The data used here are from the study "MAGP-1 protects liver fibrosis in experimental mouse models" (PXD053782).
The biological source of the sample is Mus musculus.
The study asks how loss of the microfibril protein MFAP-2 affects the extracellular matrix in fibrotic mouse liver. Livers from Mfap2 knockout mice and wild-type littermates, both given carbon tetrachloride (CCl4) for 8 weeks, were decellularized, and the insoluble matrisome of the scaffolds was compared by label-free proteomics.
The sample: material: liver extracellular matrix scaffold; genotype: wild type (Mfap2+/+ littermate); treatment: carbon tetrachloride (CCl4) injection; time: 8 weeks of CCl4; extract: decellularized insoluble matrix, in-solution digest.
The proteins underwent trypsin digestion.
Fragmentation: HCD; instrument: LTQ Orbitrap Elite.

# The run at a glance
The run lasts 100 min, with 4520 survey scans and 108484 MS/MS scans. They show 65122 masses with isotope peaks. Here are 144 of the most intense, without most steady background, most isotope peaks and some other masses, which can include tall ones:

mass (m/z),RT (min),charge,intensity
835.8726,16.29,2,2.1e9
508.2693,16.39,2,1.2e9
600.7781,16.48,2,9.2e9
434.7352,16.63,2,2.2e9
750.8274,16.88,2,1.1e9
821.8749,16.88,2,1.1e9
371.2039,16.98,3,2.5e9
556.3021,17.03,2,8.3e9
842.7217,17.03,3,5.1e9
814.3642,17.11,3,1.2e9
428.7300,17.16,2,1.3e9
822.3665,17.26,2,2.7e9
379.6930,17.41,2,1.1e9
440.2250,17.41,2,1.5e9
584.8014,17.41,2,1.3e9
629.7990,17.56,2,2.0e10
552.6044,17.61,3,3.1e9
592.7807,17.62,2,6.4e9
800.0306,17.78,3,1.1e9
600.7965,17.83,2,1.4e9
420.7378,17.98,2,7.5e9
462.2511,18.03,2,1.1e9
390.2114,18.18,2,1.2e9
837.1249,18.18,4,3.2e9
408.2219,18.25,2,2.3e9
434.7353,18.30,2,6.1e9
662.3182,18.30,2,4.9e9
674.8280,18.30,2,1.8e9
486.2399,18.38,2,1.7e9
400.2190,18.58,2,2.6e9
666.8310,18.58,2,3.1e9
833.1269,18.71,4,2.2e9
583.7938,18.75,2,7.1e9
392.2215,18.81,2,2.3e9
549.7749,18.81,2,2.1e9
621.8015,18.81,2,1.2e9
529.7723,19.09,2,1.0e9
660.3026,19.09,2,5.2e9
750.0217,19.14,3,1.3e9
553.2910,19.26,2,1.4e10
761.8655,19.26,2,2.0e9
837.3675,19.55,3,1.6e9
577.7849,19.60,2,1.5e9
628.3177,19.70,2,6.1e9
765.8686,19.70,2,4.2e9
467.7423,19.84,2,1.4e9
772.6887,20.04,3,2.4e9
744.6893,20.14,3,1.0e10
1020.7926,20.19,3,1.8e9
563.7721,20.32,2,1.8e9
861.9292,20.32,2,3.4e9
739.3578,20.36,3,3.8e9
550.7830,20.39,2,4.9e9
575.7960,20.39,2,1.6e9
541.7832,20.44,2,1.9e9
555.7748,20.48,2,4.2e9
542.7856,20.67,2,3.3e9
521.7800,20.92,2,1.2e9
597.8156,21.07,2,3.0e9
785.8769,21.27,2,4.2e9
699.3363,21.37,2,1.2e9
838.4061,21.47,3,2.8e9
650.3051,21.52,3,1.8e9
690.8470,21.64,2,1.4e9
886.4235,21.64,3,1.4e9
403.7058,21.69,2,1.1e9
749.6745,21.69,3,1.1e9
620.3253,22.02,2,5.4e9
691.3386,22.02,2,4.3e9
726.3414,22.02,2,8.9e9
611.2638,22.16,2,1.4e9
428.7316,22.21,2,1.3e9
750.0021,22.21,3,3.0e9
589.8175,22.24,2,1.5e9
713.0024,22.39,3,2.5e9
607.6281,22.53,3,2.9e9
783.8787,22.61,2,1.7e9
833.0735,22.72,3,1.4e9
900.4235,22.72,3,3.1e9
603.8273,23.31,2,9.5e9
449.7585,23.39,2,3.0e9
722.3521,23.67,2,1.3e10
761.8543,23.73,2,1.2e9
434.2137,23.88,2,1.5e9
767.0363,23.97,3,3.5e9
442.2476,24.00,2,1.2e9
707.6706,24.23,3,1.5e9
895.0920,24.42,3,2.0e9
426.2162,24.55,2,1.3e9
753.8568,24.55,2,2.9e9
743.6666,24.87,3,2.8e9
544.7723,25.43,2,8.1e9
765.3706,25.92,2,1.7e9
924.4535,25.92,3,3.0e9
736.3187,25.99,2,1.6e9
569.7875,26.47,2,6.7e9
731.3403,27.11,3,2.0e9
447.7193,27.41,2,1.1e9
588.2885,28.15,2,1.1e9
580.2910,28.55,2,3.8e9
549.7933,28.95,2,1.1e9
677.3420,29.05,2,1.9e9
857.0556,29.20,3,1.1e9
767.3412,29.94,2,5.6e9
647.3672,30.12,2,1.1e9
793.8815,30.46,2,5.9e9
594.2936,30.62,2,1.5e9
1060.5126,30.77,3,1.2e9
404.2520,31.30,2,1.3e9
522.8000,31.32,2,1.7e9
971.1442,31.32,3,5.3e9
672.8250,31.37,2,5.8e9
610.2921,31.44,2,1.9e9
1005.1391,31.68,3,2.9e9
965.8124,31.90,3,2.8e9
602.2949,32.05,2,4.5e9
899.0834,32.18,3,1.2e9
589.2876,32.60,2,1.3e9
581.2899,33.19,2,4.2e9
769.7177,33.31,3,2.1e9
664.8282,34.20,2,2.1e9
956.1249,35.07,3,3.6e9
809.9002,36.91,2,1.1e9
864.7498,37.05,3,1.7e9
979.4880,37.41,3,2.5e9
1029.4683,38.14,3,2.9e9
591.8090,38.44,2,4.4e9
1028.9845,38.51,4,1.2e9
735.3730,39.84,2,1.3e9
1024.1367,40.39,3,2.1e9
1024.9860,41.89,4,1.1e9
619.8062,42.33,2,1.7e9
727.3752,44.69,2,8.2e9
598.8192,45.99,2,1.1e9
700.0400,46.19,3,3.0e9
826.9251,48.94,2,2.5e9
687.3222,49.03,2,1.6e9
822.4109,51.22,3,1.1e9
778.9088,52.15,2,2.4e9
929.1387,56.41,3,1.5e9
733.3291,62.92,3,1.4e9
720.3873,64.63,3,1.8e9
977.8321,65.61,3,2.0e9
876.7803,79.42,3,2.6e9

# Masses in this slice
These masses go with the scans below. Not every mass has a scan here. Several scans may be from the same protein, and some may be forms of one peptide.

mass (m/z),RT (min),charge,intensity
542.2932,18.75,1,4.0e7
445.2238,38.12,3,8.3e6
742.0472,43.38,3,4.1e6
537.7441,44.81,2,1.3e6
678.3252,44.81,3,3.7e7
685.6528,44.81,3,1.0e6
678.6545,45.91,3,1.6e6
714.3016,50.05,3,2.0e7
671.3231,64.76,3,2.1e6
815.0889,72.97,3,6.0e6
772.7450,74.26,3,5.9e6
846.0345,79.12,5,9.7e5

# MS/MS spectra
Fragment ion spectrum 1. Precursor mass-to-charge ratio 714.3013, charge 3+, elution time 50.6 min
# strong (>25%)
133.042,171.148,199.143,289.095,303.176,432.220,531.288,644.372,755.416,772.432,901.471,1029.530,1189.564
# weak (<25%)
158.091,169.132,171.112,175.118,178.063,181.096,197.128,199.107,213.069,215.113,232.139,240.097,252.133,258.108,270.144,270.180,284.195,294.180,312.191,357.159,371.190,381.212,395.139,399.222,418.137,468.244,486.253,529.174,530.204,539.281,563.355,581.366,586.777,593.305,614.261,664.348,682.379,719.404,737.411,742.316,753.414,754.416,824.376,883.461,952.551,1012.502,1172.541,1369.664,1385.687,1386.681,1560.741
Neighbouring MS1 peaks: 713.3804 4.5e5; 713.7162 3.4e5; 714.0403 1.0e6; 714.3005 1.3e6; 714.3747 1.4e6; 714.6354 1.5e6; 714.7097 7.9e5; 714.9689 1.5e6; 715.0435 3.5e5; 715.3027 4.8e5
Fragment ions: 175.118 = y1, 593.305 = y5, 664.348 = y6, 824.376 = y7, 395.139 = b4, 158.091 = y1-17, 213.069 = a2, 133.042 = Imm-C(cam)
Shortlist:
1. C(+39.99)PPGYVGLSC(+57.02)QDC(+57.02)APGYTR - 35%

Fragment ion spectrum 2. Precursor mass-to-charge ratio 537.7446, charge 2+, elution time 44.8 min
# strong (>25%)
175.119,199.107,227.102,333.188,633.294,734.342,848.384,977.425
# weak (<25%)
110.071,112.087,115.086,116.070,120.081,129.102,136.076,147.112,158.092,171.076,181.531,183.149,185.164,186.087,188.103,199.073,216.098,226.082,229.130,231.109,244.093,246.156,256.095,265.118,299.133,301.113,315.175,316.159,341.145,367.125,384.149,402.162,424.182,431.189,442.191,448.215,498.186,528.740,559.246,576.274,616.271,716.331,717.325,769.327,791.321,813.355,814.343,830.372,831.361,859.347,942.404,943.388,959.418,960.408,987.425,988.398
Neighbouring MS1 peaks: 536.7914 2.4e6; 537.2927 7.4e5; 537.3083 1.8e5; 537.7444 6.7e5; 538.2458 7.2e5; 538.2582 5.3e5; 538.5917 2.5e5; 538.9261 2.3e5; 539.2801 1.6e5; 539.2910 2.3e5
Fragment ions: 175.119 = y1, 246.156 = y2, 333.188 = y3, 448.215 = y4, 576.274 = y5, 633.294 = y6, 734.342 = y7, 848.384 = y8, 977.425 = y9, 227.102 = b2, 341.145 = b3, 442.191 = b4, 158.092 = y1-17, 229.130 = y2-17, 315.175 = y3-18, 316.159 = y3-17, 431.189 = y4-17, 559.246 = y5-17, 616.271 = y6-17, 716.331 = y7-18, 830.372 = y8-18, 831.361 = y8-17, 959.418 = y9-18, 960.408 = y9-17, 424.182 = b4-18, 199.107 = a2, 528.740 = precursor-18(2+), 186.087 = int. GQ, 188.103 = int. NT-28, 216.098 = int. NT, 226.082 = int. EN-18, 244.093 = int. EN, 301.113 = int. GQD, 402.162 = int. ENTG, 112.087 = Imm-R-17
Shortlist:
1. PENTGQDSAR - 99%

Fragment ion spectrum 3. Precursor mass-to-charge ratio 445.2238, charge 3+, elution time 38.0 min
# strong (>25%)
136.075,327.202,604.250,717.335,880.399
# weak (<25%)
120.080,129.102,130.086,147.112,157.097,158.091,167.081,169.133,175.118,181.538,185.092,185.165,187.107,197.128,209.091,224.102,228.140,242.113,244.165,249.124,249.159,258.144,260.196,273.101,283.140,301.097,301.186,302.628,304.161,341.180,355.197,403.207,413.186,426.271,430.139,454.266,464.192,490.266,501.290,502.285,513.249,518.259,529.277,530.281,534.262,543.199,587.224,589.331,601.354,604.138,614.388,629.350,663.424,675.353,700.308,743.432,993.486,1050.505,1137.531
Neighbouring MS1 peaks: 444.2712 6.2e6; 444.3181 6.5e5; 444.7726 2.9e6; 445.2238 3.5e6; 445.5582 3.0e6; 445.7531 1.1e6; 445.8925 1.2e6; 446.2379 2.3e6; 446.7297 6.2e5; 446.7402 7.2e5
Fragment ions: 175.118 = y1, 304.161 = y2, 464.192 = y3, 604.250 = y5, 302.628 = y5(2+), 717.335 = y6, 880.399 = y7, 993.486 = y8, 1050.505 = y9, 1137.531 = y10, 197.128 = b2, 341.180 = b4, 454.266 = b5, 158.091 = y1-17, 587.224 = y5-17, 700.308 = y6-17, 169.133 = a2, 426.271 = a5, 157.097 = int. PS-28, 167.081 = int. PS-18, 185.092 = int. PS, 224.102 = int. PSG-18, 242.113 = int. PSG, 258.144 = int. SGL, 301.097 = int. GT(-18.01)C(+57.02), 355.197 = int. PSGL, 430.139 = int. GT(-18.01)C(+57.02)E, 518.259 = int. PSGLY, 136.075 = Imm-Y
Shortlist:
1. VPSGLYLGT(-18.01)C(+57.02)ER - 90%

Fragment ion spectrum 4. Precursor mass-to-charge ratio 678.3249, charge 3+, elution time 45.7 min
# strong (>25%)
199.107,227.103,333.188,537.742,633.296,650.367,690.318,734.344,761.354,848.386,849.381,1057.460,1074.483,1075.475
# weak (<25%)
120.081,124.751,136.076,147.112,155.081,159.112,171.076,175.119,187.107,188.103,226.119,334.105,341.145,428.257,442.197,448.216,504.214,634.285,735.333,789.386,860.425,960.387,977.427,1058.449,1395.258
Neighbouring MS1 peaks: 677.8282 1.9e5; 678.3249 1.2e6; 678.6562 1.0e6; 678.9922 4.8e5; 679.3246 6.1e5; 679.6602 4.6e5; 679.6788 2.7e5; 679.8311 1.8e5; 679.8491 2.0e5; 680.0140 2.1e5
Compared with scan 2, the neutral mass is about 958.48 Da heavier. The two peak together, so the shorter may have broken off the longer in the ion source. Shared peaks include scan 2's y1, y3, y4, y6, y7, y8 and y9.
Fragment ions: 175.119 = y1, 333.188 = y3, 448.216 = y4, 633.296 = y6, 734.344 = y7, 848.386 = y8, 977.427 = y9, 1074.483 = y10, 537.742 = y10(2+), 187.107 = b2, 690.318 = b7, 789.386 = b8, 860.425 = b9, 960.387 = y9-17, 1057.460 = y10-17, 226.119 = b3-18, 159.112 = a2, 199.107 = int. PE-28, 227.103 = int. PE, 334.105 = int. SMD, 341.145 = int. PEN
Shortlist:
1. VSGISMDVAVPENTGQDSAR - 99%

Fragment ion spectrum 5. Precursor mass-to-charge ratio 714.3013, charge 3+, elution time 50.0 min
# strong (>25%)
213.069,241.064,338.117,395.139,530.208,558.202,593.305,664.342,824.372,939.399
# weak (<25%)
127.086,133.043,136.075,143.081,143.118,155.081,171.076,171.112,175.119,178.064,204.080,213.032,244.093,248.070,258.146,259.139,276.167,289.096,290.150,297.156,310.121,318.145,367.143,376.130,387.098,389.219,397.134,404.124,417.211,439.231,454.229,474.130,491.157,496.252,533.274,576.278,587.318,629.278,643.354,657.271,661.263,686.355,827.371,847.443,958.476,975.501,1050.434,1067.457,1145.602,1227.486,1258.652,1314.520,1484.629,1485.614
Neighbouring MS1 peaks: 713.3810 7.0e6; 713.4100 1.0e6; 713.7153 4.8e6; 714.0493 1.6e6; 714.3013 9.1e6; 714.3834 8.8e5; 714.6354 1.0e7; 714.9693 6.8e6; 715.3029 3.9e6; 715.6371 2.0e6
Fragment ions: 175.119 = y1, 276.167 = y2, 439.231 = y3, 496.252 = y4, 593.305 = y5, 297.156 = y5(2+), 664.342 = y6, 824.372 = y7, 939.399 = y8, 1067.457 = y9, 1227.486 = y10, 1314.520 = y11, 1484.629 = y13, 241.064 = b2, 338.117 = b3, 395.139 = b4, 558.202 = b5, 657.271 = b6, 827.371 = b8, 259.139 = y2-17, 576.278 = y5-17, 1050.434 = y9-17, 213.069 = a2, 310.121 = a3, 367.143 = a4, 530.208 = a5, 629.278 = a6, 127.086 = int. PG-28, 143.118 = int. GL-28, 155.081 = int. PG, 171.112 = int. GL, 244.093 = int. QD, 248.070 = int. SC(+57.02), 258.146 = int. GLS, 289.096 = int. C(+57.02)Q, 318.145 = int. PGY, 376.130 = int. SC(+57.02)Q, 404.124 = int. C(+57.02)QD, 417.211 = int. PGYV, 491.157 = int. SC(+57.02)QD, 587.318 = int. PGYVGL, 133.043 = Imm-C(cam), 136.075 = Imm-Y
Shortlist:
1. C(+39.99)PPGYVGLSC(+57.02)QDC(+57.02)APGYTR - 75%

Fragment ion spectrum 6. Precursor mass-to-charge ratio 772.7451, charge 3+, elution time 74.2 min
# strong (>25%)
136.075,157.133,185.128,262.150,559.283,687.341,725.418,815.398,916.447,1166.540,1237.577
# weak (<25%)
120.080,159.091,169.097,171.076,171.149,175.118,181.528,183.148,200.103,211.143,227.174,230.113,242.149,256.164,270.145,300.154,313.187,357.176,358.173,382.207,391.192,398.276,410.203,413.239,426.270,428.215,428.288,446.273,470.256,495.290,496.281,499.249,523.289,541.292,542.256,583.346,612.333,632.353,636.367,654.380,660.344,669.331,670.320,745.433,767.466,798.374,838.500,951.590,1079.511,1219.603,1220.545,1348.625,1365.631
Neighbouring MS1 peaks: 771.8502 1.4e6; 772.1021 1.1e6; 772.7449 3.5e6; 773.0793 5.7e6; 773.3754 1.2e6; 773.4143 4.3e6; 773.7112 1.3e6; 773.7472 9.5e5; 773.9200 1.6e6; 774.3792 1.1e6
Fragment ions: 175.118 = y1, 262.150 = y2, 391.192 = y3, 559.283 = y5, 687.341 = y6, 815.398 = y7, 916.447 = y8, 1079.511 = y9, 1166.540 = y10, 1237.577 = y11, 1365.631 = y12, 185.128 = b2, 256.164 = b3, 313.187 = b4, 426.270 = b5, 541.292 = b6, 612.333 = b7, 725.418 = b8, 838.500 = b9, 951.590 = b10, 542.256 = y5-17, 669.331 = y6-18, 670.320 = y6-17, 798.374 = y7-17, 1220.545 = y11-17, 523.289 = b6-18, 157.133 = a2, 398.276 = a5, 169.097 = int. PA, 200.103 = int. QA, 227.174 = int. LL, 230.113 = int. TQ, 242.149 = int. IQ, 300.154 = int. IDA, 357.176 = int. AGID, 358.173 = int. TQQ, 413.239 = int. IDAL, 136.075 = Imm-Y
Shortlist:
1. ALAGIDALLIQASYTQQPAESR - 99%

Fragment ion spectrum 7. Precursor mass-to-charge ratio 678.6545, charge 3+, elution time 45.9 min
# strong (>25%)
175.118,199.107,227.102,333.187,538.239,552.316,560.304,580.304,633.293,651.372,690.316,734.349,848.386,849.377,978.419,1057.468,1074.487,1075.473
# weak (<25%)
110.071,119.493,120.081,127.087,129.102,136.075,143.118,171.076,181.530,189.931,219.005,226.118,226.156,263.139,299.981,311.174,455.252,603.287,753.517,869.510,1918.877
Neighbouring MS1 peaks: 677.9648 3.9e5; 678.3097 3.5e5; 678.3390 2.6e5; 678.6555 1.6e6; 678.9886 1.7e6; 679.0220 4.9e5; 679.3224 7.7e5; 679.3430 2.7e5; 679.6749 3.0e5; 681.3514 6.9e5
Compared with scan 4, this peptide measures about 0.99 Da heavier. The peaks in common include that scan's b7, y1, y3, y6 and y7. Moved by the same mass, divided by the ion's charge: that scan's y8 to 849.377, y9 to 978.419, y10 to 1075.473, y10(2+) to 538.239.
Fragment ions: 175.118 = y1, 333.187 = y3, 633.293 = y6, 734.349 = y7, 849.377 = y8, 978.419 = y9, 1075.473 = y10, 538.239 = y10(2+), 690.316 = b7, 1057.468 = y10-18, 226.118 = b3-18, 199.107 = int. PE-28, 227.102 = int. PE
Shortlist:
1. VSGISMDVAVPEN(+0.98)TGQDSAR - 90%

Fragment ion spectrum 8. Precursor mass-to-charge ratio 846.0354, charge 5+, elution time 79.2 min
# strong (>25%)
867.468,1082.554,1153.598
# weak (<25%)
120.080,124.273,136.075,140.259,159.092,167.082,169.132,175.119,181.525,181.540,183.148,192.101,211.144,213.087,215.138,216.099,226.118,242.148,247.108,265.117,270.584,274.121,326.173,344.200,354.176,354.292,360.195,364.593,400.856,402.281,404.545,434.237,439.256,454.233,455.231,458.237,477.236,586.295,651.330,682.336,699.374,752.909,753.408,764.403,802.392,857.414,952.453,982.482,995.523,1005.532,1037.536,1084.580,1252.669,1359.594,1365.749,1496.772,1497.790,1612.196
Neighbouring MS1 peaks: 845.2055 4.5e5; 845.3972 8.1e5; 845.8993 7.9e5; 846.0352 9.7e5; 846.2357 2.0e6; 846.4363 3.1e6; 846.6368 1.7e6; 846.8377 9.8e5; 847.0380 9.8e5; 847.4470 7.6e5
Fragment ions: 175.119 = y1, 458.237 = y4, 586.295 = y5, 699.374 = y6, 867.468 = y8, 434.237 = y8(2+), 995.523 = y9, 1082.554 = y10, 1153.598 = y11, 1252.669 = y12, 1365.749 = y13, 1496.772 = y14, 265.117 = b2, 857.414 = b8, 247.108 = b2-18, 360.195 = b3-18, 183.148 = int. PL-28, 211.144 = int. PL, 213.087 = int. DP, 215.138 = int. TL, 216.099 = int. SQ, 226.118 = int. PQ, 242.148 = int. IQ, 326.173 = int. LDP, 344.200 = int. MLV, 354.176 = int. AGPQ, 439.256 = int. PLLD, 136.075 = Imm-Y
Shortlist:
1. YTLSYTAGPQGSPLLDPDIQITGNNIMLVASQPALQGPER - 90%

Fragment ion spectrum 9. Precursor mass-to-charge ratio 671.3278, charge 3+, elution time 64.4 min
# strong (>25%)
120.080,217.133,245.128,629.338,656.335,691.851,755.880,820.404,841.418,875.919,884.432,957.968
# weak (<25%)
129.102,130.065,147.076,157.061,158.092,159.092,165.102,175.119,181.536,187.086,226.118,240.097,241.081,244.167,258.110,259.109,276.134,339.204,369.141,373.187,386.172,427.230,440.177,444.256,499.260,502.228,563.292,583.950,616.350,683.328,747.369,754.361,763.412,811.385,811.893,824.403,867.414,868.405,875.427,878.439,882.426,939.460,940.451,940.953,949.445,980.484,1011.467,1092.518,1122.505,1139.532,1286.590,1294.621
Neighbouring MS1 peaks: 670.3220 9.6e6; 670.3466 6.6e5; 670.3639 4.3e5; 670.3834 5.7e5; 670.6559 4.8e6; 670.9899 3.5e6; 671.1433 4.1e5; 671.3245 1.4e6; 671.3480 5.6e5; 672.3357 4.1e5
Fragment ions: 175.119 = y1, 444.256 = y4, 629.338 = y6, 841.418 = y8, 499.260 = y9(2+), 563.292 = y10(2+), 656.335 = y11(2+), 691.851 = y12(2+), 755.880 = y13(2+), 820.404 = y14(2+), 884.432 = y15(2+), 957.968 = y16(2+), 245.128 = b2, 373.187 = b3, 502.228 = b4, 158.092 = y1-17, 165.102 = y3-18(2+), 427.230 = y4-17, 980.484 = y9-17, 1294.621 = y11-17, 747.369 = y13-17(2+), 811.893 = y14-17(2+), 875.427 = y15-18(2+), 875.919 = y15-17(2+), 949.445 = y16-17(2+), 217.133 = a2, 226.118 = int. QP, 240.097 = int. QE-18, 258.110 = int. QE, 276.134 = int. FQ, 120.080 = Imm-F, 159.092 = Imm-W
Shortlist:
1. PFQEQAWQRPDGQPATR - 99%

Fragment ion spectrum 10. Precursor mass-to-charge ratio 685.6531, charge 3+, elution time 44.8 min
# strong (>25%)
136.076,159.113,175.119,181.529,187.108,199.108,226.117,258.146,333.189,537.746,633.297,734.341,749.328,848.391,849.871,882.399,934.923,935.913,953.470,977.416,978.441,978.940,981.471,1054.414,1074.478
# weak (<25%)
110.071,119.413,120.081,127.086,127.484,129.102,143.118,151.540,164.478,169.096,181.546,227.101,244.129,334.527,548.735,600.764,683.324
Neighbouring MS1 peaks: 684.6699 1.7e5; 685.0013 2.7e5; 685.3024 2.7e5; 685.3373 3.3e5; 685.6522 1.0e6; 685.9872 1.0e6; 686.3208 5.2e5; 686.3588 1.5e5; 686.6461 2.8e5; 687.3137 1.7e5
Relative to scan 4, the neutral mass is about 21.98 Da heavier. Recurring here: that scan's b2, y1, y3, y6, y7, y8, y10 and y10(2+). Shifted by that mass: scan 4's b9 to 882.399.
Fragment ions: 175.119 = y1, 333.189 = y3, 633.297 = y6, 734.341 = y7, 848.391 = y8, 1074.478 = y10, 537.746 = y10(2+), 849.871 = y16(2+), 934.923 = y18(2+), 978.441 = y19(2+), 187.108 = b2, 244.129 = b3, 882.399 = b9, 981.471 = b10, 169.096 = b2-18, 226.117 = b3-18, 159.113 = a2, 953.470 = a10, 199.108 = int. PE-28, 227.101 = int. PE, 258.146 = int. SGI, 978.940 = y19(2+) isotope
Shortlist:
1. VSGISMDVAVPENTGQDSAR plus a sodium ion in place of a proton (+21.982 Da), site not determined - 90%

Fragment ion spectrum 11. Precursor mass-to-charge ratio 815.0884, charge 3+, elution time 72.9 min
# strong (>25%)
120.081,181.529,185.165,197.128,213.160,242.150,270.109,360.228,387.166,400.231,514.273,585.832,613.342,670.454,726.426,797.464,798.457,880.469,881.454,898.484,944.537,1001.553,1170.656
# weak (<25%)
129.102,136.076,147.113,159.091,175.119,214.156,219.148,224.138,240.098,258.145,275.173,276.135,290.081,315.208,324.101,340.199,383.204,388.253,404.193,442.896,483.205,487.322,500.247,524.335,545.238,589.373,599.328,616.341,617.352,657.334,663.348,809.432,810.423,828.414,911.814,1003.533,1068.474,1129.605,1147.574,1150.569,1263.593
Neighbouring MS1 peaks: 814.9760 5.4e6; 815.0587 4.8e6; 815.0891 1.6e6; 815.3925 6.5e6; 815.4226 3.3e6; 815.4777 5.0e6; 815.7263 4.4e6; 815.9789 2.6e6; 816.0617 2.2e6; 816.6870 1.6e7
Fragment ions: 175.119 = y1, 400.231 = y3, 514.273 = y4, 613.342 = y5, 726.426 = y6, 797.464 = y7, 944.537 = y8, 1001.553 = y9, 1129.605 = y10, 242.150 = b2, 898.484 = b8, 383.204 = y3-17, 224.138 = b2-18, 663.348 = b6-17, 809.432 = b7-18, 810.423 = b7-17, 880.469 = b8-18, 881.454 = b8-17, 214.156 = a2, 185.165 = int. LV-28, 213.160 = int. LV, 270.109 = int. PGD, 276.135 = int. FQ, 404.193 = int. QGFA, 545.238 = int. PGDFQ, 120.081 = Imm-F
Shortlist:
1. QLISTHFAPGDFQGFALVNPQR - 99%

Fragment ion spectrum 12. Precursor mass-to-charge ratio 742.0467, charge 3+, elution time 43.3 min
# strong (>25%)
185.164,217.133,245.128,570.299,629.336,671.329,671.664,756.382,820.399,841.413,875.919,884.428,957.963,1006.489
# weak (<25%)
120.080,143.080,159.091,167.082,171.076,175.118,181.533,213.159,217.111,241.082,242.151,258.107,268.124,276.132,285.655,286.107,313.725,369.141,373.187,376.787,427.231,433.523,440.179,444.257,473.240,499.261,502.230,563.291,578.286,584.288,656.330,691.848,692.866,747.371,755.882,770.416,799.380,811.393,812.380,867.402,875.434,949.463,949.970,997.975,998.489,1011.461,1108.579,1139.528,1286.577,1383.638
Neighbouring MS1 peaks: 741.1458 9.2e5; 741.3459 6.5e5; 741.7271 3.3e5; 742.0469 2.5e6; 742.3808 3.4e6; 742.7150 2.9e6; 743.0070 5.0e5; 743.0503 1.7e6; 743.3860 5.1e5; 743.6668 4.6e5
Relative to scan 9, the neutral mass is about 212.16 Da heavier. Shared peaks include scan 9's y9(2+), y10(2+), y11(2+), y12(2+), y13(2+), y14(2+), y15(2+) and y16(2+).
Fragment ions: 175.118 = y1, 444.257 = y4, 629.336 = y6, 841.413 = y8, 499.261 = y9(2+), 563.291 = y10(2+), 656.330 = y11(2+), 691.848 = y12(2+), 755.882 = y13(2+), 820.399 = y14(2+), 884.428 = y15(2+), 957.963 = y16(2+), 1006.489 = y17(2+), 671.329 = y17(3+), 213.159 = b2, 427.231 = y4-17, 747.371 = y13-17(2+), 811.393 = y14-18(2+), 875.919 = y15-17(2+), 997.975 = y17-17(2+), 185.164 = a2, 217.133 = int. PF-28, 245.128 = int. PF, 258.107 = int. QE, 276.132 = int. FQ, 373.187 = int. PFQ, 502.230 = int. PFQE, 120.080 = Imm-F, 159.091 = Imm-W, 671.664 = y17(3+) isotope, 756.382 = y13(2+) isotope
Shortlist:
1. IVPFQEQAWQRPDGQPATR - 99%

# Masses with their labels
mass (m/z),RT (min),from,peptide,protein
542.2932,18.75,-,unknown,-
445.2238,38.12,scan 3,VPSGLYLGT(-18.01)C(+57.02)ER,Hspg2
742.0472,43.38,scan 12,IVPFQEQAWQRPDGQPATR,Hspg2
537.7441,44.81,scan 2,PENTGQDSAR,Hspg2
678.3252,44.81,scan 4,VSGISMDVAVPENTGQDSAR,Hspg2
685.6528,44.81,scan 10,"VSGISMDVAVPENTGQDSAR and a sodium ion in place of a proton (+21.982 Da), position not fixed by the fragments",Hspg2
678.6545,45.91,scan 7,VSGISMDVAVPEN(+0.98)TGQDSAR,Hspg2
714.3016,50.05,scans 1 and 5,C(+39.99)PPGYVGLSC(+57.02)QDC(+57.02)APGYTR (uncertain),"Hspg2, if the peptide is right"
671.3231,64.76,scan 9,PFQEQAWQRPDGQPATR,Hspg2
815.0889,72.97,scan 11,QLISTHFAPGDFQGFALVNPQR,Hspg2
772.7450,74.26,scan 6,ALAGIDALLIQASYTQQPAESR,Hspg2
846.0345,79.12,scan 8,YTLSYTAGPQGSPLLDPDIQITGNNIMLVASQPALQGPER,Hspg2

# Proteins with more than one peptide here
- Scans 2, 3, 4, 6, 7, 8, 9, 10, 11 and 12: 8 peptides of Basement membrane-specific heparan sulfate proteoglycan core protein (Hspg2, E9PZ16). These scans cover residues 1056-1074, 1080-1121, 1147-1158, 1342-1363 and 1417-1456 of its 4383 residues. Scans 1 and 5 may belong here too.